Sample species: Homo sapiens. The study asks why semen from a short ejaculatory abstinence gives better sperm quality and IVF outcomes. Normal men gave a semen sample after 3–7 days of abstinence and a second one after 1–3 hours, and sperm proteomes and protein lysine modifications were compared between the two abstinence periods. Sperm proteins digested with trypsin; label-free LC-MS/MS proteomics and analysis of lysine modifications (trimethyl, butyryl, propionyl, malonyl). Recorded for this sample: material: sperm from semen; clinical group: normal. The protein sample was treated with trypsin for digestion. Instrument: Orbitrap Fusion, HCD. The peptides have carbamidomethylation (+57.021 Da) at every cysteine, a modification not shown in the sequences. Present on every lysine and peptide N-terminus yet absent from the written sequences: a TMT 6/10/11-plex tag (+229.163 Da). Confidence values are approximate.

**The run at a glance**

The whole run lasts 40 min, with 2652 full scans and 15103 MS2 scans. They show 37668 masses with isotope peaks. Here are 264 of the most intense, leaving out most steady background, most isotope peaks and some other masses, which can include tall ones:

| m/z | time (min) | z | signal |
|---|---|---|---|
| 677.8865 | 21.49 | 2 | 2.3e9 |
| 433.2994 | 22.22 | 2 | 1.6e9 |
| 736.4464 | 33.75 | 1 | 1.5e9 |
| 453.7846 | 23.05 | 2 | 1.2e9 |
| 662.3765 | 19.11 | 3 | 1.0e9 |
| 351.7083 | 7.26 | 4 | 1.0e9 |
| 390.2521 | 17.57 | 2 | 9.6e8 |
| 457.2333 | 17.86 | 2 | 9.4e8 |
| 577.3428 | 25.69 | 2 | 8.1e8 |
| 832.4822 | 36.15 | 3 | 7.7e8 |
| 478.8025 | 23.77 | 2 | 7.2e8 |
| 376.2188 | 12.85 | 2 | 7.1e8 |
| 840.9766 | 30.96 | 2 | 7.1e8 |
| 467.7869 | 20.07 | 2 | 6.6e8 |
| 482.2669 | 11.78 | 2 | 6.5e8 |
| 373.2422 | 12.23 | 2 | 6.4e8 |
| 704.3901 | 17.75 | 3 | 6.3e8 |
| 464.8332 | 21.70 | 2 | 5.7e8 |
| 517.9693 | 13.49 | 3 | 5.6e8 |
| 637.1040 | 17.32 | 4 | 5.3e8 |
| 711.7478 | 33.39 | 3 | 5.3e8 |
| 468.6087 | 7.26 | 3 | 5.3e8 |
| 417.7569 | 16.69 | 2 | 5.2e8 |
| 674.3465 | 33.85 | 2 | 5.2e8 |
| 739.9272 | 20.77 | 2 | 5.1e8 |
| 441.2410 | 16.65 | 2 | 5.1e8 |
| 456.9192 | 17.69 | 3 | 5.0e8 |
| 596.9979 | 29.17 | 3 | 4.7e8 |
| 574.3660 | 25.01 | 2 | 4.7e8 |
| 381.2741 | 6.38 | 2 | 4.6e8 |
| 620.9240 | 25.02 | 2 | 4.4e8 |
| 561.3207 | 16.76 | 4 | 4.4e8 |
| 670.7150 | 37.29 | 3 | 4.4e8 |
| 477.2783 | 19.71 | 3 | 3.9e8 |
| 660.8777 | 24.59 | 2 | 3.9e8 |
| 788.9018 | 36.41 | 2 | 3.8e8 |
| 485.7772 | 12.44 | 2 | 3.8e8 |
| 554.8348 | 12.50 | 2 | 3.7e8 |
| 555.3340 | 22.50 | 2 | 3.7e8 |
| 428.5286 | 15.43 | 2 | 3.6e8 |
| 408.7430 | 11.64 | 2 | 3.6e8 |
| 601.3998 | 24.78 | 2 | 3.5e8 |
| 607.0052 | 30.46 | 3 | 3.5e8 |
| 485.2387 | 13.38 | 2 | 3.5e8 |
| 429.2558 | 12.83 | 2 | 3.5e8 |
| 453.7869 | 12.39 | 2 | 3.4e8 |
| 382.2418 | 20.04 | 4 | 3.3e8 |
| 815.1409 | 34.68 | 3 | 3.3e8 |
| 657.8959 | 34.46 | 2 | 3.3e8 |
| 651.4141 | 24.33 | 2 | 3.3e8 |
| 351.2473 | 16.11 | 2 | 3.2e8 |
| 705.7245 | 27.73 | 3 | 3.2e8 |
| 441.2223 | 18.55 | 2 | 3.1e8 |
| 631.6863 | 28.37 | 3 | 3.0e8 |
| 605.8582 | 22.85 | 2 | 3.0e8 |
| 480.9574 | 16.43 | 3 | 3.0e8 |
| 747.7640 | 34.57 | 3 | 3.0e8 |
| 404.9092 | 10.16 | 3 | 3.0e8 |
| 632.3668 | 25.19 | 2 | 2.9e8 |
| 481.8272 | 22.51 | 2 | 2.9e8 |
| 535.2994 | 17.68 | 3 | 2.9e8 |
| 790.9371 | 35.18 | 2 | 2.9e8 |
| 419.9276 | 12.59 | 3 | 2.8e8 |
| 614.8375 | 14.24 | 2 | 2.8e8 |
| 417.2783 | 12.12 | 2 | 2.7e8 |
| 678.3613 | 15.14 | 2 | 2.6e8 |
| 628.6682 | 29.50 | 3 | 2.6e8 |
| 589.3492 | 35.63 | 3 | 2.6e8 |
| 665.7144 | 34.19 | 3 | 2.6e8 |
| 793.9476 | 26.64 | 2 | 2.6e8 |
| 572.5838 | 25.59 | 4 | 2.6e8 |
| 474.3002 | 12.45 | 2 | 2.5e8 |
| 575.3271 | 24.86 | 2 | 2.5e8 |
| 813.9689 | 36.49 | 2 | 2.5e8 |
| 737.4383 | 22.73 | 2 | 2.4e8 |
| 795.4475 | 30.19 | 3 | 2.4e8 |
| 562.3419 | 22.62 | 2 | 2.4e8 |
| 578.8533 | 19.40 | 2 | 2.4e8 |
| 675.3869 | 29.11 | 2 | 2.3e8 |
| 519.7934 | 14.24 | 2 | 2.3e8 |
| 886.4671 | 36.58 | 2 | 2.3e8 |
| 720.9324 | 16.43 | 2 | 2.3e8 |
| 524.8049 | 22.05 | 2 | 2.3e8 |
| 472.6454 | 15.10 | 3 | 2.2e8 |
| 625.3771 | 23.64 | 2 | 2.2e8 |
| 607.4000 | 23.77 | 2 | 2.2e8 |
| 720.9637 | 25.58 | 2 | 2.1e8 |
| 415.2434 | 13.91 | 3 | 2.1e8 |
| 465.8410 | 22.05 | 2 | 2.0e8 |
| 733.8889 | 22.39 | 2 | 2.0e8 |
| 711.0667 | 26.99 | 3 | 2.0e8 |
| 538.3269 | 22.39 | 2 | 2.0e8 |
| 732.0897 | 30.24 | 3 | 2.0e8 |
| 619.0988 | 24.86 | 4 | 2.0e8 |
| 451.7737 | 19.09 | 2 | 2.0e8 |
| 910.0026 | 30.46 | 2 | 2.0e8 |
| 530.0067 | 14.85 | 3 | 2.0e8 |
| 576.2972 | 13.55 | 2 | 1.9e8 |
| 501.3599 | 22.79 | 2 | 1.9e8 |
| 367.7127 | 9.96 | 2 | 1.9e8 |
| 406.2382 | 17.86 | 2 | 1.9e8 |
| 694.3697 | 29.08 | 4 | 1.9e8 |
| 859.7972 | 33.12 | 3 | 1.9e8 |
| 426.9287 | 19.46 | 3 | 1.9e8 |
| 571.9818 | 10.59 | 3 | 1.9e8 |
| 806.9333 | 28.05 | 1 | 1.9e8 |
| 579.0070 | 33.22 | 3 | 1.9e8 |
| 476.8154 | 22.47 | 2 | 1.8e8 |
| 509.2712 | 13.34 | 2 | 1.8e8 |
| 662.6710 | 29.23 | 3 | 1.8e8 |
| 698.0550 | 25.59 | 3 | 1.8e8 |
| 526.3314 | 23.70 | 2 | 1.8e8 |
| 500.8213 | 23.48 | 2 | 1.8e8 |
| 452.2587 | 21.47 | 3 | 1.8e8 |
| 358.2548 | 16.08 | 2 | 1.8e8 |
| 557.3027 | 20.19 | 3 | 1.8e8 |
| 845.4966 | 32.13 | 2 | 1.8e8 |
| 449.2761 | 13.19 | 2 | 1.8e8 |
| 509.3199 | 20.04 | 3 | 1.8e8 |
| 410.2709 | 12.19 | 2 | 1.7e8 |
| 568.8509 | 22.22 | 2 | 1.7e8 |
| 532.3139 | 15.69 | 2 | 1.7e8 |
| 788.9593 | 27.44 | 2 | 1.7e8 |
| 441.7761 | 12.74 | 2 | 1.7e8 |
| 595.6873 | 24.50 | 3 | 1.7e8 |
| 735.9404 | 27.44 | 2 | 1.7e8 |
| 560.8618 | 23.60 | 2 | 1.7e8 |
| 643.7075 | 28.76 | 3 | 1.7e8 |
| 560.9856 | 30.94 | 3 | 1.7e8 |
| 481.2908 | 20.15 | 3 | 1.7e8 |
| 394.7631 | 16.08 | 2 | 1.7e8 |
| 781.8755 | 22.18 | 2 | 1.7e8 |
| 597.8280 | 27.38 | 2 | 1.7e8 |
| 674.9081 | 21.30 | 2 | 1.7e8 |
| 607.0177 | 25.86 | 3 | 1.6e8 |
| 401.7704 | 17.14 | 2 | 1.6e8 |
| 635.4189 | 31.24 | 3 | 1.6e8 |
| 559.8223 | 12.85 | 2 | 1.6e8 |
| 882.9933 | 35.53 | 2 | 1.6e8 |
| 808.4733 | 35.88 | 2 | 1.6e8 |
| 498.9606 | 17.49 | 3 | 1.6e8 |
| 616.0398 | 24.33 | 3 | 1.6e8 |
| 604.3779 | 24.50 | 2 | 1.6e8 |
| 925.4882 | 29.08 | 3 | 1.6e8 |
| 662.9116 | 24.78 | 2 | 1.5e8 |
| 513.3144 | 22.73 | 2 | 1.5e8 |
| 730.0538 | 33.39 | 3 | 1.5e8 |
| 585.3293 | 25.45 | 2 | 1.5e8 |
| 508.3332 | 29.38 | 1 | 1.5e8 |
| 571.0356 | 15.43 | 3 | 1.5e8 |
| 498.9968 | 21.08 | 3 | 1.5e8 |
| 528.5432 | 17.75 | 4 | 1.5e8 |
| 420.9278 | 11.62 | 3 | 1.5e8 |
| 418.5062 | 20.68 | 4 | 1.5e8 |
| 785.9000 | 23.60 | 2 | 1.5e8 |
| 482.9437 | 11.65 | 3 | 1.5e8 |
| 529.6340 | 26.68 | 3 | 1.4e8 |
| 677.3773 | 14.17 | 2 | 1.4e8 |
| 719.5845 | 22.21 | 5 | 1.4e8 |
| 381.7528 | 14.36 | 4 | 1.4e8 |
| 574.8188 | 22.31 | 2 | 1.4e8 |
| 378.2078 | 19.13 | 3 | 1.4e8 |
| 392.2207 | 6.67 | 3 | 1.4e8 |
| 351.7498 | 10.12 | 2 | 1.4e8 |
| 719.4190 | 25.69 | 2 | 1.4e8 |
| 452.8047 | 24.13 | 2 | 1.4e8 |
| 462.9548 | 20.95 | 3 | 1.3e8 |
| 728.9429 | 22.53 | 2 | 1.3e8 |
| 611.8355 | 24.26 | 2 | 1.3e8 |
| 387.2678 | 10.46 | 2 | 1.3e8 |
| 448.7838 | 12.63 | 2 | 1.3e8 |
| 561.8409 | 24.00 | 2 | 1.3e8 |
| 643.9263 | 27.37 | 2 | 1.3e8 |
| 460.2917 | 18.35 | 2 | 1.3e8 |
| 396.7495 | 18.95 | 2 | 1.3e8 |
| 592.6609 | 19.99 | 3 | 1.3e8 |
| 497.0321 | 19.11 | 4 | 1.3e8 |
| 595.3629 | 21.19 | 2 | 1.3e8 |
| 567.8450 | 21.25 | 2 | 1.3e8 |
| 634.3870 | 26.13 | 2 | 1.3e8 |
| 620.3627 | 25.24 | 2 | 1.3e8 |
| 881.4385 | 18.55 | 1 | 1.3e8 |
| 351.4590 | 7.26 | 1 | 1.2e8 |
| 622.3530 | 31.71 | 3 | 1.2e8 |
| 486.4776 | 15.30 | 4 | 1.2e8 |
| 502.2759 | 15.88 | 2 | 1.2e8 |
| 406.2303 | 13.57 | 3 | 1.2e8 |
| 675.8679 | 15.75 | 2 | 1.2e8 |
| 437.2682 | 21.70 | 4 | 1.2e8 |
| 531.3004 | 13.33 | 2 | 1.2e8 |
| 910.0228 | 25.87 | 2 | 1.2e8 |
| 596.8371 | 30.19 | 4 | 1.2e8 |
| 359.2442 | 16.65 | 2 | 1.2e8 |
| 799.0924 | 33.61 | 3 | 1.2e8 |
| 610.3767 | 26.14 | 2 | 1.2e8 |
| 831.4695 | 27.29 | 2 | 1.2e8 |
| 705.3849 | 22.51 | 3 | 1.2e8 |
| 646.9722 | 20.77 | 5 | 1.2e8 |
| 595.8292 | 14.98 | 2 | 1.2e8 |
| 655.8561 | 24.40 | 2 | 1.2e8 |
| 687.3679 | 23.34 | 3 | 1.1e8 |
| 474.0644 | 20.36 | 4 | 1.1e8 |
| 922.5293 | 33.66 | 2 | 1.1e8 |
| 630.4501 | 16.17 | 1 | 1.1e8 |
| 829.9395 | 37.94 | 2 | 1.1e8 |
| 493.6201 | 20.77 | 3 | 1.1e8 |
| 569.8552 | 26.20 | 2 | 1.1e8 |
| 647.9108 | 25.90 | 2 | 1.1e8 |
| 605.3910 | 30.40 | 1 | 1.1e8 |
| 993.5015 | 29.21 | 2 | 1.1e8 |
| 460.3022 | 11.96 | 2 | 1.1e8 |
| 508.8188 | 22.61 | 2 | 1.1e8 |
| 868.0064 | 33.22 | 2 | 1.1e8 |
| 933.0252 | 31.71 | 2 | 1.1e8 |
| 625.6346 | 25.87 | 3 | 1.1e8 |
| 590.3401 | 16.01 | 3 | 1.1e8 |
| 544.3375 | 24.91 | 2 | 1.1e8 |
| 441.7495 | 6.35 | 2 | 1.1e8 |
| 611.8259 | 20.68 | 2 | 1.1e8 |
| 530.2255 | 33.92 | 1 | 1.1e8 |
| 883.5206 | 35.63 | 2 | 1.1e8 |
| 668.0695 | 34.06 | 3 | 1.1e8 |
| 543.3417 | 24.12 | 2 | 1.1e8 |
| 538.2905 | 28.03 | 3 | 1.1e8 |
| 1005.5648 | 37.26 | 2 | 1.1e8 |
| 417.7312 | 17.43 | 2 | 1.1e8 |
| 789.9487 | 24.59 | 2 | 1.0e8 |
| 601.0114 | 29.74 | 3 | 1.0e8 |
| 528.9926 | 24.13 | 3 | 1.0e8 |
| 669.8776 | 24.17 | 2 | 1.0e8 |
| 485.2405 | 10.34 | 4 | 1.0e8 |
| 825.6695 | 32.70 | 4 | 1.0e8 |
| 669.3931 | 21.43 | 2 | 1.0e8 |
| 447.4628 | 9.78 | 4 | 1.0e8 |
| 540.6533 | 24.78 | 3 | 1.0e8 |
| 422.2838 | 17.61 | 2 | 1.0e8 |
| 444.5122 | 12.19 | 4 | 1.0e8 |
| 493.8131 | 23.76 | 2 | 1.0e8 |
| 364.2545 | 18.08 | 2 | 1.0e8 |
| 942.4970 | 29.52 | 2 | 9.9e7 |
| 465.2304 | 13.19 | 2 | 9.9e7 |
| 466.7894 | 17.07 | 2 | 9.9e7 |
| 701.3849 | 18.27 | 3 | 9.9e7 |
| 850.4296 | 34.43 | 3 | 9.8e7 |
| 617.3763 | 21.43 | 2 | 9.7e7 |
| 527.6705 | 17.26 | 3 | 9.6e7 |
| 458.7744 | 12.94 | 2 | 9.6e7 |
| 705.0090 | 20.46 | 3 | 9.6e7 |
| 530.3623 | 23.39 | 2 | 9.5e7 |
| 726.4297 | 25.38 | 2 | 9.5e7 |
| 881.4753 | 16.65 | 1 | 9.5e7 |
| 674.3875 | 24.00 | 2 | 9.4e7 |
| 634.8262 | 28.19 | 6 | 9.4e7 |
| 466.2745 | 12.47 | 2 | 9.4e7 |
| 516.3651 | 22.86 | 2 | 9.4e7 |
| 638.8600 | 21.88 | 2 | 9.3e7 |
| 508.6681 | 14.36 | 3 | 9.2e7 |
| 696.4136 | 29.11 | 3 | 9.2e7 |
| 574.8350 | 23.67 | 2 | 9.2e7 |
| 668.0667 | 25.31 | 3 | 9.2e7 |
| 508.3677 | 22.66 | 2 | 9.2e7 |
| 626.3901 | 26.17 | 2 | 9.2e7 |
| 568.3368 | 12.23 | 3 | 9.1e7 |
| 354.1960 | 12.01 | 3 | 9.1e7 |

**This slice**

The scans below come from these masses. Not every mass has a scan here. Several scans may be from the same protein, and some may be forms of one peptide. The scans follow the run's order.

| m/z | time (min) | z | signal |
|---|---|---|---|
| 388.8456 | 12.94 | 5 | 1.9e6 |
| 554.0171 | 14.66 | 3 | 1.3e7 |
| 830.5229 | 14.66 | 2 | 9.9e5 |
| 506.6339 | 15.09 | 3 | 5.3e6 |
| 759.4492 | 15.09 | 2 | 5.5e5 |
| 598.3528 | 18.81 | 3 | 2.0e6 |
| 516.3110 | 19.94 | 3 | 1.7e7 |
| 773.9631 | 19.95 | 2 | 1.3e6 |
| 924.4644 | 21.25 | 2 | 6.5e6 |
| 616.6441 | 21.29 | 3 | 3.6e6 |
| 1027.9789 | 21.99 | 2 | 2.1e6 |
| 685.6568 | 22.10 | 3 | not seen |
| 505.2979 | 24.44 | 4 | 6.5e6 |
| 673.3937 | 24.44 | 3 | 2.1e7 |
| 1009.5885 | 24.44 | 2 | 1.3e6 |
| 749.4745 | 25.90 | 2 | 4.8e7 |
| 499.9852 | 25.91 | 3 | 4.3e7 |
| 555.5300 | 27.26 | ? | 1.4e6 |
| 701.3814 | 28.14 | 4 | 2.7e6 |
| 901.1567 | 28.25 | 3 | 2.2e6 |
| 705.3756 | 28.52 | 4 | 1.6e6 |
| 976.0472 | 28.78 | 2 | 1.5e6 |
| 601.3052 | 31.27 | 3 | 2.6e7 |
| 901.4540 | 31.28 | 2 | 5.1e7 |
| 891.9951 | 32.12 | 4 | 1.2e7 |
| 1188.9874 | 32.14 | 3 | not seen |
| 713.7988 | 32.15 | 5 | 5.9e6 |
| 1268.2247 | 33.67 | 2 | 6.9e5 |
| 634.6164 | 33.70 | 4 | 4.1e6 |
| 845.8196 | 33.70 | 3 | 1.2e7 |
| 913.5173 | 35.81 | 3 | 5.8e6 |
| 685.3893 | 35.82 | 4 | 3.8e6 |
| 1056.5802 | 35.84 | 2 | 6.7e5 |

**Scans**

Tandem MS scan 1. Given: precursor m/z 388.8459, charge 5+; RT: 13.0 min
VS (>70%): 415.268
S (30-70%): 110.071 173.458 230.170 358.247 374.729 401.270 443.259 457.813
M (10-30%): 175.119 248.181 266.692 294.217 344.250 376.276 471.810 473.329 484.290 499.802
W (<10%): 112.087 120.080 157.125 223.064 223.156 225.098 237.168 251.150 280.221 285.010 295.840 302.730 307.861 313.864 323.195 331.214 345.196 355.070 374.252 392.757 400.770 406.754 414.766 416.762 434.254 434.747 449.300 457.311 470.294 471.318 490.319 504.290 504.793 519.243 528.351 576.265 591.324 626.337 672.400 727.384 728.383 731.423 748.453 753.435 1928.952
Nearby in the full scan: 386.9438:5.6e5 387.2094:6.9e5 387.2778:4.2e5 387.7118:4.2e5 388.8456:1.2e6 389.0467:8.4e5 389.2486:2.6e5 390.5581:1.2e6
Peptide call: KQNLLHSEKR
Probability: 0.99
Marked peaks:
m/z 110.07: immonium H
m/z 112.09: immonium R-NH3
m/z 175.12: y1
m/z 223.16: internal-LH-CO
m/z 225.10: internal-HS
m/z 230.17: intact tag
m/z 251.15: internal-LH
m/z 266.69: y2^2
m/z 294.22: b1^2
m/z 295.84: y5^3
m/z 331.21: y3^2
m/z 358.25: b2^2
m/z 374.73: y4^2
m/z 406.75: b3-NH3^2
m/z 415.27: b3^2
m/z 434.25: y5-H2O^2
m/z 434.75: y5-NH3^2
m/z 443.26: y5^2
m/z 471.81: b4^2
m/z 499.80: y6^2
m/z 528.35: b5^2
m/z 731.42: y4-NH3
m/z 748.45: y4

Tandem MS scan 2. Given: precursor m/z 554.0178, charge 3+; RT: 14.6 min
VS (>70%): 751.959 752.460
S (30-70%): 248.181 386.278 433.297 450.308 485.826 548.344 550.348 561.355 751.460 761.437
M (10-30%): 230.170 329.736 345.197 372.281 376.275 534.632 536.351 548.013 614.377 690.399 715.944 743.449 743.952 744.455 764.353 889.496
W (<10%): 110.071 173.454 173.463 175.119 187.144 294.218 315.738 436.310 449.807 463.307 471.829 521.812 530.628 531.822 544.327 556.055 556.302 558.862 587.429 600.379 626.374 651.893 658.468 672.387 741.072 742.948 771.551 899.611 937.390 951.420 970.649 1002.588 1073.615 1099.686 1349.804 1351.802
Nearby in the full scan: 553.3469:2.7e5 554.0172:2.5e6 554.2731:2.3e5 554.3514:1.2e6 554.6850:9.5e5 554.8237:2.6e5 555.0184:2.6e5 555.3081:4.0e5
Peptide call: KALQAEQGK
Probability: 0.99
Marked peaks:
m/z 230.17: intact tag
m/z 294.22: b1^2
m/z 329.74: b2^2
m/z 376.28: y1
m/z 386.28: b3^2
m/z 433.30: y2
m/z 450.31: b4^2
m/z 485.83: b5^2
m/z 544.33: y3-NH3
m/z 548.01: p-H2O^3
m/z 548.34: p-NH3^3
m/z 550.35: b6^2
m/z 561.36: y3
m/z 587.43: b1
m/z 614.38: b7^2
m/z 658.47: b2
m/z 672.39: y4-H2O
m/z 690.40: y4
m/z 761.44: y5
m/z 771.55: b3
m/z 889.50: y6
m/z 899.61: b4
m/z 970.65: b5
m/z 1002.59: y7
m/z 1073.62: y8
m/z 1099.69: b6

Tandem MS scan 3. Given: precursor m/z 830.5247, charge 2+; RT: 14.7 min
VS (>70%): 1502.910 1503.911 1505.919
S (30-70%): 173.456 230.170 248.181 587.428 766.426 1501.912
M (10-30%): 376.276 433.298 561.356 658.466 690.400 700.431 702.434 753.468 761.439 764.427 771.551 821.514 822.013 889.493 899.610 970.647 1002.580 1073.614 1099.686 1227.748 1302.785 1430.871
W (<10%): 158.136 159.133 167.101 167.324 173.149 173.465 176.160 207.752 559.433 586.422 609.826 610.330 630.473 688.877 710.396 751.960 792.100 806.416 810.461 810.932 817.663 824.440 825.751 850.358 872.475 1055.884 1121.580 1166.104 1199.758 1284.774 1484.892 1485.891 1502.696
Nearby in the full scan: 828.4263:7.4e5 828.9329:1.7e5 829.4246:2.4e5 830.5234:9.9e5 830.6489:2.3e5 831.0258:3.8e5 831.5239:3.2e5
Same neutral mass as scan 2, in a different charge state and at about the same time. The peaks in common include that scan's y1, y2, y3, y4, y5, y6, y7 and y8.
Peptide call: KALQAEQGK
Probability: 0.99
Marked peaks:
m/z 230.17: intact tag
m/z 376.28: y1
m/z 433.30: y2
m/z 559.43: a1
m/z 561.36: y3
m/z 587.43: b1
m/z 630.47: a2
m/z 658.47: b2
m/z 690.40: y4
m/z 761.44: y5
m/z 771.55: b3
m/z 821.51: p-H2O^2
m/z 822.01: p-NH3^2
m/z 872.48: y6-NH3
m/z 889.49: y6
m/z 899.61: b4
m/z 970.65: b5
m/z 1002.58: y7
m/z 1073.61: y8
m/z 1099.69: b6
m/z 1199.76: a7
m/z 1227.75: b7
m/z 1284.77: b8

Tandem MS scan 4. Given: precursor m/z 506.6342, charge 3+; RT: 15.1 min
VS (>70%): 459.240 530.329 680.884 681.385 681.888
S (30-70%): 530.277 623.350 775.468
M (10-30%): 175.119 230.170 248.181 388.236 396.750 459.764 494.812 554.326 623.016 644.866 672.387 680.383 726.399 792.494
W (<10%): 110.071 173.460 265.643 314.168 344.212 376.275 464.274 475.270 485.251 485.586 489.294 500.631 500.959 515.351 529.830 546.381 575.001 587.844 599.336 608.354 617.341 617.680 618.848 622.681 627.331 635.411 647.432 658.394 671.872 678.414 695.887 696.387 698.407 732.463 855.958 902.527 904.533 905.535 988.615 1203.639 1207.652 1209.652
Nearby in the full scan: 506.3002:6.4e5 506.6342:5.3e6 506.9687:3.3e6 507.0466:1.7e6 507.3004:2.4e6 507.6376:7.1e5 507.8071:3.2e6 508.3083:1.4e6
Peptide call: NDAPVPYKR
Probability: 0.99
Marked peaks:
m/z 175.12: y1
m/z 230.17: intact tag
m/z 344.21: b1
m/z 388.24: y4-NH3^2
m/z 396.75: y4^2
m/z 459.24: b2
m/z 494.81: y6^2
m/z 500.63: p-H2O^3
m/z 500.96: p-NH3^3
m/z 515.35: y2-NH3
m/z 530.28: b3
m/z 530.33: y7^2
m/z 587.84: y8^2
m/z 599.34: a4
m/z 627.33: b4
m/z 672.39: b8^2
m/z 678.41: y3-NH3
m/z 698.41: a5
m/z 726.40: b5
m/z 775.47: y4-NH3
m/z 792.49: y4
m/z 988.62: y6

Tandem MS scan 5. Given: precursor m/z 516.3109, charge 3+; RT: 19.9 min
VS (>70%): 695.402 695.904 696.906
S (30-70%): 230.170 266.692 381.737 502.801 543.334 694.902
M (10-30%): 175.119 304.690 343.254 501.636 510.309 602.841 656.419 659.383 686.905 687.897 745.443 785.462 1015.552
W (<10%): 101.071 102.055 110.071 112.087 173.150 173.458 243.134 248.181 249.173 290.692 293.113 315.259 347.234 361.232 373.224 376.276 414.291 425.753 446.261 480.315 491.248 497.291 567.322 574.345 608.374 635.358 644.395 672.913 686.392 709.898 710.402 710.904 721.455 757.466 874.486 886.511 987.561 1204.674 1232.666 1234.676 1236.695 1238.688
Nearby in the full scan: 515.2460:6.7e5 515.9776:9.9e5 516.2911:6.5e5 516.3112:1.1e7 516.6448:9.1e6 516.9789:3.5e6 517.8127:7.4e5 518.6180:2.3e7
Peptide call: IAELETEKR
Probability: 0.99
Marked peaks:
m/z 102.06: immonium E
m/z 112.09: immonium R-NH3
m/z 175.12: y1
m/z 230.17: intact tag
m/z 243.13: internal-EL
m/z 266.69: y2^2
m/z 315.26: a1
m/z 343.25: b1
m/z 373.22: y4-NH3^2
m/z 381.74: y4^2
m/z 414.29: b2
m/z 446.26: y5^2
m/z 502.80: y6^2
m/z 510.31: p-H2O^3
m/z 543.33: b3
m/z 567.32: y7^2
m/z 602.84: y8^2
m/z 644.40: y3-NH3
m/z 656.42: b4
m/z 686.91: b8^2
m/z 745.44: y4-NH3
m/z 757.47: a5
m/z 785.46: b5
m/z 874.49: y5-NH3
m/z 886.51: b6
m/z 987.56: y6-NH3
m/z 1015.55: b7
m/z 1204.67: y8

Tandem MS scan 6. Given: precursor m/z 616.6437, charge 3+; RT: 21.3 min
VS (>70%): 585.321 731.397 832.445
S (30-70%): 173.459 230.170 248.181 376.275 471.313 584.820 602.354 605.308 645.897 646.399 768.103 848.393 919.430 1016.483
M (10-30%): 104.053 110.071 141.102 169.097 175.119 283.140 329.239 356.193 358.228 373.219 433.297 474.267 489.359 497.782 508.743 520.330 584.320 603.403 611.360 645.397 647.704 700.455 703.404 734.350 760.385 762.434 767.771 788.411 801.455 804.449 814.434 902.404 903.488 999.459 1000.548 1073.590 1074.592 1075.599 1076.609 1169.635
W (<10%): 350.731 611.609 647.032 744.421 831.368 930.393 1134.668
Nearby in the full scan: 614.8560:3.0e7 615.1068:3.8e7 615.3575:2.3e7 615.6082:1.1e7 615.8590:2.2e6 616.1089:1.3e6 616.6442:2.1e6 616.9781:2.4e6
Peptide call: QLMETPANEMTPTR
Probability: 0.99
Marked peaks:
m/z 104.05: immonium M
m/z 141.10: internal-PA-CO
m/z 169.10: internal-PA
m/z 175.12: y1
m/z 230.17: intact tag
m/z 283.14: internal-PAN
m/z 356.19: y3-NH3
m/z 358.23: b1
m/z 373.22: y3
m/z 471.31: b2
m/z 474.27: y4
m/z 508.74: y9^2
m/z 585.32: b3-NH3
m/z 602.35: b3
m/z 605.31: y5
m/z 703.40: a4
m/z 731.40: b4
m/z 734.35: y6
m/z 804.45: a5
m/z 814.43: b5-H2O
m/z 831.37: y7-NH3
m/z 832.45: b5
m/z 848.39: y7
m/z 902.40: y8-NH3
m/z 919.43: y8
m/z 999.46: y9-NH3
m/z 1016.48: y9

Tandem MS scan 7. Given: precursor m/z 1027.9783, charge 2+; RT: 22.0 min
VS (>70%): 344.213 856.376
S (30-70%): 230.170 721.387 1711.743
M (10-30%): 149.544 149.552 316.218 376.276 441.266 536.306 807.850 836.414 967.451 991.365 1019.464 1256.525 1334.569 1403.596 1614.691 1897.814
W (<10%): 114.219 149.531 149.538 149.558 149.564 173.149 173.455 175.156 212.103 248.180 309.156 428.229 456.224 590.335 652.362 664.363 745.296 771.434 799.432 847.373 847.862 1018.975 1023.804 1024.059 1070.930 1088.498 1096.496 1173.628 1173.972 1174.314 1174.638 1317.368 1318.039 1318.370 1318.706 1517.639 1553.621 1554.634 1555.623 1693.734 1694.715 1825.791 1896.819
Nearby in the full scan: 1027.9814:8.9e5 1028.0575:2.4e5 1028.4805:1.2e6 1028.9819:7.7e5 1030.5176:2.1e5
Peptide call: NPPNFCEMDGQCK
Probability: 0.99
Marked peaks:
m/z 212.10: internal-PN
m/z 230.17: intact tag
m/z 309.16: internal-PPN
m/z 316.22: a1
m/z 344.21: b1
m/z 376.28: y1
m/z 441.27: b2
m/z 456.22: internal-PPNF
m/z 536.31: y2
m/z 652.36: b4
m/z 664.36: y3
m/z 721.39: y4
m/z 745.30: internal-PPNFCE
m/z 771.43: a5
m/z 799.43: b5
m/z 807.85: y11^2
m/z 836.41: y5
m/z 847.37: y12-H2O^2
m/z 847.86: y12-NH3^2
m/z 856.38: y12^2
m/z 967.45: y6
m/z 1018.98: p-H2O^2
m/z 1019.46: p-NH3^2
m/z 1088.50: b7
m/z 1096.50: y7
m/z 1256.53: y8
m/z 1334.57: b9
m/z 1403.60: y9
m/z 1517.64: y10
m/z 1614.69: y11
m/z 1693.73: y12-H2O
m/z 1694.72: y12-NH3
m/z 1711.74: y12

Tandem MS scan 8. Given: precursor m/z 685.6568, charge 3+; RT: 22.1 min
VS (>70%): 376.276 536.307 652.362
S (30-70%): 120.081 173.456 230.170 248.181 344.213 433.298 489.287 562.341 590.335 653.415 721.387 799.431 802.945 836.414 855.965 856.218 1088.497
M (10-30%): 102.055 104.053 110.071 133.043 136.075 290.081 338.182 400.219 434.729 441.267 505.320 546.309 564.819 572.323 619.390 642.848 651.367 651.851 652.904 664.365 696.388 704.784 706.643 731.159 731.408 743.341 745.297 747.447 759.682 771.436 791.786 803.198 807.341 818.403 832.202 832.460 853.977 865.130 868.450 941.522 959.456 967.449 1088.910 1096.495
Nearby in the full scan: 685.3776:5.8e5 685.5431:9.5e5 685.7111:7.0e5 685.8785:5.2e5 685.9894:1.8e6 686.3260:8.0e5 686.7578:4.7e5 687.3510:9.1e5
The same neutral mass as scan 7, in a different charge state and at about the same time. The peaks in common include that scan's b7, y1, y2, y3, y4, y5, y6 and y7.
Peptide call: NPPNFCEMDGQCK
Probability: 0.99
Marked peaks:
m/z 102.06: immonium E
m/z 104.05: immonium M
m/z 120.08: immonium F
m/z 133.04: immonium C(cam)
m/z 230.17: intact tag
m/z 344.21: b1
m/z 376.28: y1
m/z 441.27: b2
m/z 536.31: y2
m/z 652.36: b4
m/z 664.37: y3
m/z 721.39: y4
m/z 745.30: internal-PPNFCE
m/z 771.44: a5
m/z 799.43: b5
m/z 818.40: y5-H2O
m/z 836.41: y5
m/z 959.46: b6
m/z 967.45: y6
m/z 1088.50: b7
m/z 1096.50: y7

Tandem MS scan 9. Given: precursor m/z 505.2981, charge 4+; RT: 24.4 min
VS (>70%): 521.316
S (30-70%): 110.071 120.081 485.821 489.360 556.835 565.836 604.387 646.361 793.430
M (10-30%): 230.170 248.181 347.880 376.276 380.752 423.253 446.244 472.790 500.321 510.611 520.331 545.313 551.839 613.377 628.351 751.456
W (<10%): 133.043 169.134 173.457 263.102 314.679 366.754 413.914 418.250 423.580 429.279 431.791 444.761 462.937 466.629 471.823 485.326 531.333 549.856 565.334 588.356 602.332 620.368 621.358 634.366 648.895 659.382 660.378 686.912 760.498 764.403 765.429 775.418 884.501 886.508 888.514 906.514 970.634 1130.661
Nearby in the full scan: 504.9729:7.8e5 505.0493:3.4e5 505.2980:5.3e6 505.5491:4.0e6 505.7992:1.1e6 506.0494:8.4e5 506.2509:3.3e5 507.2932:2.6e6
Peptide call: SEVTFLAPVTRPDK
Probability: 0.99
Marked peaks:
m/z 120.08: immonium F
m/z 230.17: intact tag
m/z 347.88: y7^3
m/z 376.28: y1
m/z 418.25: a2
m/z 423.25: y5^2
m/z 446.24: b2
m/z 472.79: y6^2
m/z 521.32: y7^2
m/z 545.31: b3
m/z 556.84: y8^2
m/z 588.36: y3
m/z 613.38: y9^2
m/z 628.35: b4-H2O
m/z 646.36: b4
m/z 686.91: y10^2
m/z 765.43: a5
m/z 775.42: b5-H2O
m/z 793.43: b5
m/z 906.51: b6

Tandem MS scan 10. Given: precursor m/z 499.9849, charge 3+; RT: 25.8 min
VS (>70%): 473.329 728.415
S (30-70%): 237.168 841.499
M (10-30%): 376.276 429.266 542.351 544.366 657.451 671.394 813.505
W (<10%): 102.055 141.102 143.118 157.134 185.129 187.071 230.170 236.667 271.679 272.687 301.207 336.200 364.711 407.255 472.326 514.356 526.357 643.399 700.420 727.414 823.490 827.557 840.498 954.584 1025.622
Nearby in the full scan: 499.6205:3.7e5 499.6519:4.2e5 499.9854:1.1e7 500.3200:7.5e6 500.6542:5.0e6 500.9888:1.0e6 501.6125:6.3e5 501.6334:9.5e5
Peptide call: AQLEGIIAPK
Probability: 0.99
Marked peaks:
m/z 102.06: immonium E
m/z 157.13: internal-IA-CO
m/z 185.13: internal-IA
m/z 187.07: internal-EG
m/z 230.17: intact tag
m/z 237.17: y2^2
m/z 272.69: y3^2
m/z 301.21: b1
m/z 376.28: y1
m/z 429.27: b2
m/z 473.33: y2
m/z 514.36: a3
m/z 526.36: y3-H2O
m/z 542.35: b3
m/z 544.37: y3
m/z 643.40: a4
m/z 657.45: y4
m/z 671.39: b4
m/z 700.42: a5
m/z 728.42: b5
m/z 813.51: a6
m/z 823.49: b6-H2O
m/z 827.56: y6
m/z 841.50: b6
m/z 954.58: b7
m/z 1025.62: b8

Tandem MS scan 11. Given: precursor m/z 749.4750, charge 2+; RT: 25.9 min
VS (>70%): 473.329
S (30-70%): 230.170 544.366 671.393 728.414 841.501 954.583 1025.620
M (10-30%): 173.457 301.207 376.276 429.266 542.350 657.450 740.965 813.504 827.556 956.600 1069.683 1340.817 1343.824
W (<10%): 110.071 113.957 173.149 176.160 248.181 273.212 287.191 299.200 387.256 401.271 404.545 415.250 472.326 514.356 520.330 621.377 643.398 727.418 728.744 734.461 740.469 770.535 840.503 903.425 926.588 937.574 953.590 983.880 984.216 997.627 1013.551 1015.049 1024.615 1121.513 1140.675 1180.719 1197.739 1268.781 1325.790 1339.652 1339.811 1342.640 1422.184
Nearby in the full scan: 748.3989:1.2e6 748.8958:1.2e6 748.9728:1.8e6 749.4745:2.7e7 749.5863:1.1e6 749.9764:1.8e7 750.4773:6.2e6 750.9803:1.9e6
Same neutral mass as scan 10, in a different charge state and at about the same time. Recurring here: that scan's b6, b7, b8, y1, y2, y3, y4 and y6.
Peptide call: AQLEGIIAPK
Probability: 0.99
Marked peaks:
m/z 230.17: intact tag
m/z 273.21: a1
m/z 301.21: b1
m/z 376.28: y1
m/z 401.27: a2
m/z 429.27: b2
m/z 473.33: y2
m/z 514.36: a3
m/z 542.35: b3
m/z 544.37: y3
m/z 643.40: a4
m/z 657.45: y4
m/z 671.39: b4
m/z 728.41: b5
m/z 740.47: p-H2O^2
m/z 740.97: p-NH3^2
m/z 770.54: y5
m/z 813.50: a6
m/z 827.56: y6
m/z 841.50: b6
m/z 926.59: a7
m/z 954.58: b7
m/z 956.60: y7
m/z 997.63: a8
m/z 1025.62: b8
m/z 1069.68: y8
m/z 1180.72: y9-NH3
m/z 1197.74: y9

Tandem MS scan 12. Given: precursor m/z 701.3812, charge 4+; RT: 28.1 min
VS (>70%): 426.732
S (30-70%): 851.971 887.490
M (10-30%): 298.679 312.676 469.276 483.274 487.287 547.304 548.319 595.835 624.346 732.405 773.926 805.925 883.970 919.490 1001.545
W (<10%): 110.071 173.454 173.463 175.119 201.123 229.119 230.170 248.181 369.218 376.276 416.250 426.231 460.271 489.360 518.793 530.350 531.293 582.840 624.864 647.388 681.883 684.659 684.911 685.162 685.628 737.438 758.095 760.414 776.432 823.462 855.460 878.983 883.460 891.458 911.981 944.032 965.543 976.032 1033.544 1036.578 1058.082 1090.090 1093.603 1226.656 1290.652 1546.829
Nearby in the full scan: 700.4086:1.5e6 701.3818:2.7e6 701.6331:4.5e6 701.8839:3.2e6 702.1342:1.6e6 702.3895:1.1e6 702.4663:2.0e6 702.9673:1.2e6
Peptide call: WAHLDIAGVM(ox)TNKDEVPYLR
Probability: 0.99
Marked peaks:
m/z 110.07: immonium H
m/z 175.12: y1
m/z 201.12: internal-LD-CO
m/z 229.12: internal-LD
m/z 230.17: intact tag
m/z 312.68: b3^2
m/z 369.22: b4^2
m/z 416.25: b1
m/z 426.73: b5^2
m/z 469.28: b2-H2O
m/z 483.27: b6^2
m/z 487.29: b2
m/z 518.79: b7^2
m/z 531.29: y4-NH3
m/z 547.30: b8^2
m/z 548.32: y4
m/z 624.35: b3
m/z 624.86: y8^2
m/z 647.39: y5
m/z 681.88: y9^2
m/z 732.41: y10^2
m/z 737.44: b4
m/z 773.93: y11-CH4SO^2
m/z 776.43: y6
m/z 805.93: y11^2
m/z 823.46: y12-CH4SO^2
m/z 851.97: y13-CH4SO^2
m/z 855.46: y12^2
m/z 883.97: y13^2
m/z 887.49: y14-CH4SO^2
m/z 891.46: y7
m/z 919.49: y14^2
m/z 944.03: y15-CH4SO^2
m/z 965.54: b6
m/z 976.03: y15^2
m/z 1001.55: y16-CH4SO^2
m/z 1033.54: y16^2
m/z 1036.58: b7
m/z 1058.08: y17-CH4SO^2
m/z 1090.09: y17^2
m/z 1093.60: b8

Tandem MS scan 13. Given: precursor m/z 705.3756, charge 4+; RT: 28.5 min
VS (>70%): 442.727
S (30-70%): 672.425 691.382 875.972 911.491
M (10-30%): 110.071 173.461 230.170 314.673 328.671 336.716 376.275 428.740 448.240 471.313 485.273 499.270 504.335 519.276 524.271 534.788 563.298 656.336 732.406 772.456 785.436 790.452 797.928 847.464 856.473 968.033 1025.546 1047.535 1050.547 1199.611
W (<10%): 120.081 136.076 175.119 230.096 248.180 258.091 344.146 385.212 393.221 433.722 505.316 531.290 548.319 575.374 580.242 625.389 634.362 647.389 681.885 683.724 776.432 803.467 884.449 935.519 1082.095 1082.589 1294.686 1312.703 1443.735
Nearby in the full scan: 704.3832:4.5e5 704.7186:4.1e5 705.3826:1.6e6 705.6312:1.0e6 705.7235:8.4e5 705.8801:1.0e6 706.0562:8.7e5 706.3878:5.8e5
Against scan 12, this peptide measures about 15.98 Da heavier. Recurring here: that scan's y1, y4, y5, y6, y9^2 and y10^2.
Peptide call: W(diox)AHLDIAGVMTNKDEVPYLR
Probability: 0.90
Marked peaks:
m/z 110.07: immonium H
m/z 136.08: immonium Y
m/z 175.12: y1
m/z 230.17: intact tag
m/z 328.67: b3^2
m/z 344.15: internal-DEV
m/z 385.21: b4^2
m/z 433.72: b5-H2O^2
m/z 442.73: b5^2
m/z 448.24: b1
m/z 499.27: b6^2
m/z 519.28: b2
m/z 531.29: y4-NH3
m/z 534.79: b7^2
m/z 548.32: y4
m/z 563.30: b8^2
m/z 647.39: y5
m/z 656.34: b3
m/z 681.89: y9^2
m/z 732.41: y10^2
m/z 776.43: y6
m/z 797.93: y11^2
m/z 847.46: y12^2
m/z 875.97: y13^2
m/z 884.45: b5
m/z 911.49: y14^2
m/z 968.03: y15^2
m/z 1025.55: y16^2
m/z 1082.10: y17^2
m/z 1082.59: y17^2 M+1

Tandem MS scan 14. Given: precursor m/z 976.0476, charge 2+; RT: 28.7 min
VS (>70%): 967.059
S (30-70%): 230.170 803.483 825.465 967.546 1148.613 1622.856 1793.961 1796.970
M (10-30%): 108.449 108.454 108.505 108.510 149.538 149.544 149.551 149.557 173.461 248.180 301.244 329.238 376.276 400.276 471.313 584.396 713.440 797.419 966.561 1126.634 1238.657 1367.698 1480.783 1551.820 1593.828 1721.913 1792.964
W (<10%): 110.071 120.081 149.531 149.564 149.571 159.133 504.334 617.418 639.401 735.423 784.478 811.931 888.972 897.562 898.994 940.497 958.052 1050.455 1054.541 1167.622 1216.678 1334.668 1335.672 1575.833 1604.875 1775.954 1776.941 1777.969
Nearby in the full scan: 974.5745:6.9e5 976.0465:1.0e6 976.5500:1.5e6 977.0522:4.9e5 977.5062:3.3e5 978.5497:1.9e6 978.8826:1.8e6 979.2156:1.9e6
Peptide call: no confident match

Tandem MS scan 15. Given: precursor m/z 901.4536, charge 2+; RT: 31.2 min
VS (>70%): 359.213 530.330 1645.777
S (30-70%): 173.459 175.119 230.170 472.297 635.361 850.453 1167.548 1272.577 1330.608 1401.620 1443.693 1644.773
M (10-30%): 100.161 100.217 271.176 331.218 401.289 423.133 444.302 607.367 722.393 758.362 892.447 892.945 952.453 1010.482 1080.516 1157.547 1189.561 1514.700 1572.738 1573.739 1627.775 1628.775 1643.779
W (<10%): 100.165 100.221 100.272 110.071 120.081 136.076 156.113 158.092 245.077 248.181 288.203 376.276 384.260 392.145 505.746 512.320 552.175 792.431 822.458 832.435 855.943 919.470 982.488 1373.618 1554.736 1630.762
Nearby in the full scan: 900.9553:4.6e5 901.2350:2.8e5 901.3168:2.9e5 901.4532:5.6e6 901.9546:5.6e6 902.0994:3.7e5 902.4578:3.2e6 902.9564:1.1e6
Peptide call: ELYSQCFDELIR
Probability: 0.99
Marked peaks:
m/z 120.08: immonium F
m/z 136.08: immonium Y
m/z 158.09: y1-NH3
m/z 175.12: y1
m/z 230.17: intact tag
m/z 245.08: internal-DE
m/z 271.18: y2-NH3
m/z 288.20: y2
m/z 331.22: a1
m/z 359.21: b1
m/z 384.26: y3-NH3
m/z 392.15: internal-FDE
m/z 401.29: y3
m/z 423.13: internal-CFD
m/z 444.30: a2
m/z 472.30: b2
m/z 512.32: y4-H2O
m/z 530.33: y4
m/z 552.18: internal-CFDE
m/z 607.37: a3
m/z 635.36: b3
m/z 722.39: b4
m/z 792.43: y6
m/z 822.46: a5
m/z 832.44: b5-H2O
m/z 850.45: b5
m/z 892.45: p-H2O^2
m/z 892.95: p-NH3^2
m/z 952.45: y7
m/z 982.49: a6
m/z 1010.48: b6
m/z 1080.52: y8
m/z 1157.55: b7
m/z 1167.55: y9
m/z 1272.58: b8
m/z 1330.61: y10
m/z 1373.62: a9
m/z 1401.62: b9
m/z 1443.69: y11
m/z 1514.70: b10
m/z 1627.78: b11
m/z 1628.78: b11 M+1

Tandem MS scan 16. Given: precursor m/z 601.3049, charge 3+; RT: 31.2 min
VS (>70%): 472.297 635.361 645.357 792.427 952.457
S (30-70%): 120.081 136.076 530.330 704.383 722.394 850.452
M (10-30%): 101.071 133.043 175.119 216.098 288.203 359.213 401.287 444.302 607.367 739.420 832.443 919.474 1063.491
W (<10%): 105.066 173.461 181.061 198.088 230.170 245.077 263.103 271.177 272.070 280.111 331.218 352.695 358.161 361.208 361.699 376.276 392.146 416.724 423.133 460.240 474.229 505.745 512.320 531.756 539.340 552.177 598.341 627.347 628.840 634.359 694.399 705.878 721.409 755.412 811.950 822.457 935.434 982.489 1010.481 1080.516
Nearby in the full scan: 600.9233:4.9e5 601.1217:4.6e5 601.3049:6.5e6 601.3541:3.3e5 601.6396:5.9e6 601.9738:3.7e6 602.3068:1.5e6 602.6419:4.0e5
Same neutral mass as scan 15, in a different charge state and at about the same time. Recurring here: scan 15's b6, y1, y2, y3, y4, y6, y7 and y8.
Peptide call: ELYSQCFDELIR
Probability: 0.99
Marked peaks:
m/z 101.07: immonium Q
m/z 120.08: immonium F
m/z 133.04: immonium C(cam)
m/z 136.08: immonium Y
m/z 175.12: y1
m/z 198.09: internal-SQ-H2O
m/z 216.10: internal-SQ
m/z 230.17: intact tag
m/z 245.08: internal-DE
m/z 263.10: internal-FD
m/z 271.18: y2-NH3
m/z 288.20: y2
m/z 331.22: a1
m/z 358.16: internal-DEL
m/z 359.21: b1
m/z 392.15: internal-FDE
m/z 401.29: y3
m/z 423.13: internal-CFD
m/z 444.30: a2
m/z 472.30: b2
m/z 512.32: y4-H2O
m/z 530.33: y4
m/z 531.76: y8-H2O^2
m/z 552.18: internal-CFDE
m/z 607.37: a3
m/z 627.35: y5-H2O
m/z 635.36: b3
m/z 645.36: y5
m/z 694.40: a4
m/z 704.38: b4-H2O
m/z 722.39: b4
m/z 792.43: y6
m/z 822.46: a5
m/z 832.44: b5-H2O
m/z 850.45: b5
m/z 935.43: y7-NH3
m/z 952.46: y7
m/z 982.49: a6
m/z 1010.48: b6
m/z 1063.49: y8-NH3
m/z 1080.52: y8

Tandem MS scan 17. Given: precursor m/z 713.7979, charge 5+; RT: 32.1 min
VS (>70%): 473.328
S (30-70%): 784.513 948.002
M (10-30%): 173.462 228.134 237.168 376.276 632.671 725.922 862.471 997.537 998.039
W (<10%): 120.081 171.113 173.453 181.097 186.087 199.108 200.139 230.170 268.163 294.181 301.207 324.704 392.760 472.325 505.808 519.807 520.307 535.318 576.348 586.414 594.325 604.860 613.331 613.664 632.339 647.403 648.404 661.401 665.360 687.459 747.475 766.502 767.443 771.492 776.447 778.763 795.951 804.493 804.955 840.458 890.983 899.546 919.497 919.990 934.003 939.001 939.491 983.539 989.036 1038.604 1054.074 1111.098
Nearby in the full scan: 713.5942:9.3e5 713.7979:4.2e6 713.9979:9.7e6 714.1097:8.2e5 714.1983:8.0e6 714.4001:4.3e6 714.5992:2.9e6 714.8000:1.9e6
Peptide call: APHLVGPHLGLETGN(deam)GGGVINLNAFDPTLPK
Probability: 0.98
Marked peaks:
m/z 120.08: immonium F
m/z 171.11: internal-LG
m/z 181.10: internal-PT-H2O
m/z 186.09: internal-NA
m/z 199.11: internal-PT
m/z 200.14: internal-IN-CO
m/z 228.13: internal-IN
m/z 230.17: intact tag
m/z 237.17: y2^2
m/z 268.16: b3^2
m/z 301.21: b1
m/z 324.70: b4^2
m/z 376.28: y1
m/z 392.76: y5^2
m/z 473.33: y2
m/z 519.81: b8^2
m/z 520.31: b8^2 M+1
m/z 535.32: b3
m/z 576.35: b9^2
m/z 586.41: y3
m/z 594.33: b16^3
m/z 604.86: b10^2
m/z 613.33: b17^3
m/z 613.66: b17^3 M+1
m/z 632.34: b18^3
m/z 632.67: b18^3 M+1
m/z 648.40: b4
m/z 661.40: b11^2
m/z 665.36: b19^3
m/z 687.46: y4
m/z 725.92: b12^2
m/z 747.48: b5
m/z 766.50: y5-H2O
m/z 767.44: b13-H2O^2
m/z 776.45: b13^2
m/z 778.76: b22^3
m/z 784.51: y5
m/z 795.95: b14-H2O^2
m/z 804.49: b6
m/z 804.96: b14^2
m/z 840.46: b24^3
m/z 862.47: b15^2
m/z 890.98: b16^2
m/z 899.55: y6
m/z 919.50: b17^2
m/z 919.99: b17^2 M+1
m/z 939.00: b18-H2O^2
m/z 939.49: b18-NH3^2
m/z 948.00: b18^2
m/z 997.54: b19^2
m/z 998.04: b19^2 M+1
m/z 1038.60: b8
m/z 1054.07: b20^2
m/z 1111.10: b21^2

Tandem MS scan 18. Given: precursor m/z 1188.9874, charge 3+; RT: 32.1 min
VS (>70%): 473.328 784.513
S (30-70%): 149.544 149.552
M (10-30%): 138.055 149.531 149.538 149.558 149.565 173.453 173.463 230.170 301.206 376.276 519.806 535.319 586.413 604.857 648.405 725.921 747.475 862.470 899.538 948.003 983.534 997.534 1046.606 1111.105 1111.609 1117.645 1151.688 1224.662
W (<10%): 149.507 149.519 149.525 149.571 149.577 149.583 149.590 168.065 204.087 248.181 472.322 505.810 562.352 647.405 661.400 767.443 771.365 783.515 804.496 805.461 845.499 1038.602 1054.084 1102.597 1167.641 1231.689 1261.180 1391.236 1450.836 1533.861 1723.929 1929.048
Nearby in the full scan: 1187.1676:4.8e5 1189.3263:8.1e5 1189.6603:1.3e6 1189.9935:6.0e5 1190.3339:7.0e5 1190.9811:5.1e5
Same neutral mass as scan 17, in a different charge state and at about the same time. Recurring here: scan 17's b19^2, b20^2, b21^2, y1, y2, y3, y5 and y6.
Peptide call: APHLVGPHLGLETGN(deam)GGGVINLNAFDPTLPK
Probability: 0.95
Marked peaks:
m/z 230.17: intact tag
m/z 301.21: b1
m/z 376.28: y1
m/z 473.33: y2
m/z 519.81: b8^2
m/z 535.32: b3
m/z 586.41: y3
m/z 604.86: b10^2
m/z 648.41: b4
m/z 661.40: b11^2
m/z 725.92: b12^2
m/z 747.48: b5
m/z 767.44: b13-H2O^2
m/z 784.51: y5
m/z 804.50: b6
m/z 862.47: b15^2
m/z 899.54: y6
m/z 948.00: b18^2
m/z 997.53: b19^2
m/z 1038.60: b8
m/z 1046.61: y7
m/z 1054.08: b20^2
m/z 1102.60: b21-NH3^2
m/z 1111.11: b21^2
m/z 1111.61: b21^2 M+1
m/z 1117.65: y8
m/z 1151.69: b9
m/z 1167.64: b22^2
m/z 1224.66: b23^2
m/z 1231.69: y9
m/z 1391.24: b26^2
m/z 1450.84: b12
m/z 1533.86: b13-H2O
m/z 1723.93: b15

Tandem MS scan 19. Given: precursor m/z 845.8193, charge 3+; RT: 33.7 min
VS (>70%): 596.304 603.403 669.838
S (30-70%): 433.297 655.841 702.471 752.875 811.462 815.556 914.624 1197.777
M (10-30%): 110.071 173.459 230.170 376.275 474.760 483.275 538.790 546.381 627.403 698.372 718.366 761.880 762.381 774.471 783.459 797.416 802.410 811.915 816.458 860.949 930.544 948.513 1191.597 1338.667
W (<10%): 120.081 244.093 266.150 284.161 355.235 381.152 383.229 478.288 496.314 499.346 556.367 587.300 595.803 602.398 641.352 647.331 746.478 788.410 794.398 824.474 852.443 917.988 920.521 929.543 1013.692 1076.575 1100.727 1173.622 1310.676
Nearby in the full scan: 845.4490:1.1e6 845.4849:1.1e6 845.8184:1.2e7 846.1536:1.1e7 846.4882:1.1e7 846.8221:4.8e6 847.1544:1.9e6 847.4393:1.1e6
Peptide call: TFYGLHQDFPSVVLVGLGK
Probability: 0.99
Marked peaks:
m/z 110.07: immonium H
m/z 120.08: immonium F
m/z 230.17: intact tag
m/z 244.09: internal-QD
m/z 266.15: internal-PSV-H2O
m/z 284.16: internal-PSV
m/z 376.28: y1
m/z 381.15: internal-HQD
m/z 383.23: internal-PSVV
m/z 433.30: y2
m/z 474.76: b6^2
m/z 478.29: b2
m/z 496.31: internal-PSVVL
m/z 538.79: b7^2
m/z 546.38: y3
m/z 587.30: b8-H2O^2
m/z 596.30: b8^2
m/z 603.40: y4
m/z 641.35: b3
m/z 669.84: b9^2
m/z 698.37: b4
m/z 702.47: y5
m/z 718.37: b10^2
m/z 752.88: b11-H2O^2
m/z 761.88: b11^2
m/z 762.38: b11^2 M+1
m/z 783.46: a5
m/z 802.41: b12-H2O^2
m/z 811.46: b5
m/z 815.56: y6
m/z 852.44: b13-NH3^2
m/z 860.95: b13^2
m/z 914.62: y7
m/z 920.52: a6
m/z 948.51: b6
m/z 1013.69: y8
m/z 1076.58: b7
m/z 1100.73: y9
m/z 1191.60: b8
m/z 1197.78: y10
m/z 1310.68: a9
m/z 1338.67: b9

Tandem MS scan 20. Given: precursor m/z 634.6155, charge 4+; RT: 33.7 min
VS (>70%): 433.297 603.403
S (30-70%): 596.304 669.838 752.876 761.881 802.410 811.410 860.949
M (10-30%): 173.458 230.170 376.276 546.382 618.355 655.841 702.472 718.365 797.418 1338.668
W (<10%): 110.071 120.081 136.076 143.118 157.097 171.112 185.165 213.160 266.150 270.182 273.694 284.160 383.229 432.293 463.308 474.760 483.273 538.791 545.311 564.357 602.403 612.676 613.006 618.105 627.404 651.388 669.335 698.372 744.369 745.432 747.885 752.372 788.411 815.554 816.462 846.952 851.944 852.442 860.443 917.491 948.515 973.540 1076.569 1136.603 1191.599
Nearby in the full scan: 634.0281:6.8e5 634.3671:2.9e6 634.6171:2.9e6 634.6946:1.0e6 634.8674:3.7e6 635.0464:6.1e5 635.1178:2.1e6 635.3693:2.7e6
Same neutral mass as scan 19, at another charge and at about the same time. Shared peaks include scan 19's b11^2, b13^2, y1, y2, y3, y4, y5 and y6.
Peptide call: TFYGLHQDFPSVVLVGLGK
Probability: 0.99
Marked peaks:
m/z 110.07: immonium H
m/z 120.08: immonium F
m/z 136.08: immonium Y
m/z 143.12: internal-GL-CO
m/z 157.10: internal-VG
m/z 171.11: internal-GL
m/z 185.17: internal-VL-CO
m/z 213.16: internal-VL
m/z 230.17: intact tag
m/z 266.15: internal-PSV-H2O
m/z 270.18: internal-LVG
m/z 273.69: y3^2
m/z 284.16: internal-PSV
m/z 376.28: y1
m/z 383.23: internal-PSVV
m/z 433.30: y2
m/z 474.76: b6^2
m/z 538.79: b7^2
m/z 546.38: y3
m/z 596.30: b8^2
m/z 603.40: y4
m/z 669.84: b9^2
m/z 698.37: b4
m/z 702.47: y5
m/z 718.37: b10^2
m/z 752.88: b11-H2O^2
m/z 761.88: b11^2
m/z 802.41: b12-H2O^2
m/z 811.41: b12^2
m/z 815.55: y6
m/z 851.94: b13-H2O^2
m/z 852.44: b13-NH3^2
m/z 860.95: b13^2
m/z 917.49: b14^2
m/z 948.52: b6
m/z 1076.57: b7
m/z 1191.60: b8
m/z 1338.67: b9

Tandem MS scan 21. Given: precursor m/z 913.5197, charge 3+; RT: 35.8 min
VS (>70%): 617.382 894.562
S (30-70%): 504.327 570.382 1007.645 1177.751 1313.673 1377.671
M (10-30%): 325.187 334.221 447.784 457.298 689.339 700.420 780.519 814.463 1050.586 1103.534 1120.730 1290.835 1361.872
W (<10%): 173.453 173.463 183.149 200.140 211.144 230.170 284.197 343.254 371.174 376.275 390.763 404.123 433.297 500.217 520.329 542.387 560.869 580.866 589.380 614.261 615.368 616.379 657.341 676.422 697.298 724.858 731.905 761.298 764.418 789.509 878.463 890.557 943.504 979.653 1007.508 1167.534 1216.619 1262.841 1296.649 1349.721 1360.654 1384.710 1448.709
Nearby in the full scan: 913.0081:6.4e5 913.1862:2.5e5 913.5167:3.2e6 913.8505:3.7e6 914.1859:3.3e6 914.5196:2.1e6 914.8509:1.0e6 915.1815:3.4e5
Peptide call: LNLPINIIGLAPLCENM(ox)PSGK
Probability: 0.99
Marked peaks:
m/z 183.15: internal-LP-CO
m/z 211.14: internal-LP
m/z 230.17: intact tag
m/z 284.20: internal-IIG
m/z 325.19: internal-NLP
m/z 343.25: b1
m/z 371.17: internal-PLC
m/z 376.28: y1
m/z 404.12: internal-CEN
m/z 433.30: y2
m/z 457.30: b2
m/z 500.22: internal-PLCE
m/z 520.33: y3
m/z 542.39: a3
m/z 570.38: b3
m/z 614.26: internal-PLCEN
m/z 617.38: y4
m/z 657.34: y10-CH4SO^2
m/z 689.34: y10^2
m/z 700.42: y5-CH4SO
m/z 724.86: y11^2
m/z 761.30: internal-PLCENM(ox)
m/z 764.42: y5
m/z 780.52: b5
m/z 814.46: y6-CH4SO
m/z 878.46: y6
m/z 894.56: b6
m/z 943.50: y7-CH4SO
m/z 979.65: a7
m/z 1007.51: y7
m/z 1007.65: b7
m/z 1103.53: y8-CH4SO
m/z 1120.73: b8
m/z 1167.53: y8
m/z 1177.75: b9
m/z 1216.62: y9-CH4SO
m/z 1262.84: a10
m/z 1290.84: b10
m/z 1313.67: y10-CH4SO
m/z 1360.65: y10-NH3
m/z 1361.87: b11
m/z 1377.67: y10
m/z 1384.71: y11-CH4SO
m/z 1448.71: y11

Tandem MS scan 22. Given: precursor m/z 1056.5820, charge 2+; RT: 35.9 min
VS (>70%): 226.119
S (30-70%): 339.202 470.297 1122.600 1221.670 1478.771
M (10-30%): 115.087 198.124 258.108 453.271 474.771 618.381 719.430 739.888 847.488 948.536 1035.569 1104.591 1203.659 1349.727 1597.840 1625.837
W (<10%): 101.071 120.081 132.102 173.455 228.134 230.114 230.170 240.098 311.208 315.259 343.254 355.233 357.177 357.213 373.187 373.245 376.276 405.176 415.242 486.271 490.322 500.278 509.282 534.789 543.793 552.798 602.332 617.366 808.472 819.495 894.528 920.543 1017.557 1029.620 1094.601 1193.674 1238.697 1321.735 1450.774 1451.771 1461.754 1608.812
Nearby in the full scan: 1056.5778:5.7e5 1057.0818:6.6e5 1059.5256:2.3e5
Peptide call: none found

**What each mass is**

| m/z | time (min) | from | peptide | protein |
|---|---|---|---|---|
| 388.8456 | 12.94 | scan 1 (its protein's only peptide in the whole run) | KQNLLHSEKR | PPP1R12A (rests on one peptide) |
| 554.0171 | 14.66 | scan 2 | KALQAEQGK | DNALI1 |
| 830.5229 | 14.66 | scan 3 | KALQAEQGK | DNALI1 |
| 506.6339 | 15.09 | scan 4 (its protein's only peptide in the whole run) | NDAPVPYKR | SYNGR4 (rests on one peptide) |
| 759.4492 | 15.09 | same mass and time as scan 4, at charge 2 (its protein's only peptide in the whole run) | NDAPVPYKR | SYNGR4 (rests on one peptide) |
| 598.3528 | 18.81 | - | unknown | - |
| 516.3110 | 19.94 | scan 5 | IAELETEKR | DNALI1 |
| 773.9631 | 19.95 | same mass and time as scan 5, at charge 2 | IAELETEKR | DNALI1 |
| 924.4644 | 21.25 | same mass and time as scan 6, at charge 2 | QLMETPANEMTPTR | LAP3 |
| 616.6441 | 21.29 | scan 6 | QLMETPANEMTPTR | LAP3 |
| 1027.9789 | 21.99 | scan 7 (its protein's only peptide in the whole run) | NPPNFCEMDGQCK | SLPI (rests on one peptide) |
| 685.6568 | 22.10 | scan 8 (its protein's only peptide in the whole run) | NPPNFCEMDGQCK | SLPI (rests on one peptide) |
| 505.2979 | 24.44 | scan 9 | SEVTFLAPVTRPDK | FAHD2A |
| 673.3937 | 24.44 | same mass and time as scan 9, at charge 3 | SEVTFLAPVTRPDK | FAHD2A |
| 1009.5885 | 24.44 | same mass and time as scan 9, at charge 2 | SEVTFLAPVTRPDK | FAHD2A |
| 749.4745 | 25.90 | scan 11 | AQLEGIIAPK | DNALI1 |
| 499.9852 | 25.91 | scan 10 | AQLEGIIAPK | DNALI1 |
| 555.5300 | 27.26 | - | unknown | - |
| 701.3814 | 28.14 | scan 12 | WAHLDIAGVM(ox)TNKDEVPYLR | LAP3 |
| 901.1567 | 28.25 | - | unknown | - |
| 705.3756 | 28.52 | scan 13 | W(diox)AHLDIAGVMTNKDEVPYLR | LAP3 |
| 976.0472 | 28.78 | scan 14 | unknown | - |
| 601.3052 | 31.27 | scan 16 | ELYSQCFDELIR | DNALI1 |
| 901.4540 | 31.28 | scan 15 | ELYSQCFDELIR | DNALI1 |
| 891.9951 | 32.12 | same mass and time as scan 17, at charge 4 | APHLVGPHLGLETGN(deam)GGGVINLNAFDPTLPK | FAHD2A (or a close relative) |
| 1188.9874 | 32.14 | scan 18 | APHLVGPHLGLETGN(deam)GGGVINLNAFDPTLPK | FAHD2A (or a close relative) |
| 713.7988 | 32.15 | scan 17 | APHLVGPHLGLETGN(deam)GGGVINLNAFDPTLPK | FAHD2A (or a close relative) |
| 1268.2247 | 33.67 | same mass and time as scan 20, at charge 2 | TFYGLHQDFPSVVLVGLGK | LAP3 |
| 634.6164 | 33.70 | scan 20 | TFYGLHQDFPSVVLVGLGK | LAP3 |
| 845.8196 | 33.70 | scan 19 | TFYGLHQDFPSVVLVGLGK | LAP3 |
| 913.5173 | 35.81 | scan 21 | LNLPINIIGLAPLCENM(ox)PSGK | LAP3 |
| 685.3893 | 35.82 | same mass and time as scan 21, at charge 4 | LNLPINIIGLAPLCENM(ox)PSGK | LAP3 |
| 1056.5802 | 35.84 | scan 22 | unknown | - |

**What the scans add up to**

- Scans 2, 3, 5, 10, 11, 15 and 16: 4 peptides of Axonemal dynein light intermediate polypeptide 1 (DNALI1, O14645). These scans cover residues 126-137, 178-186, 193-201 and 248-257 of its 258 residues.
- Scans 6, 12, 13, 19, 20 and 21: 4 peptides of Cytosol aminopeptidase (LAP3, P28838). These scans cover residues 85-103, 201-214, 322-342 and 477-496 of its 519 residues.
- Scans 9, 17 and 18: 2 peptides of Oxaloacetate tautomerase FAHD2A, mitochondrial (FAHD2A, Q96GK7). These scans cover residues 34-64 and 94-107 of its 314 residues. 1 of the peptides could also come from a close relative.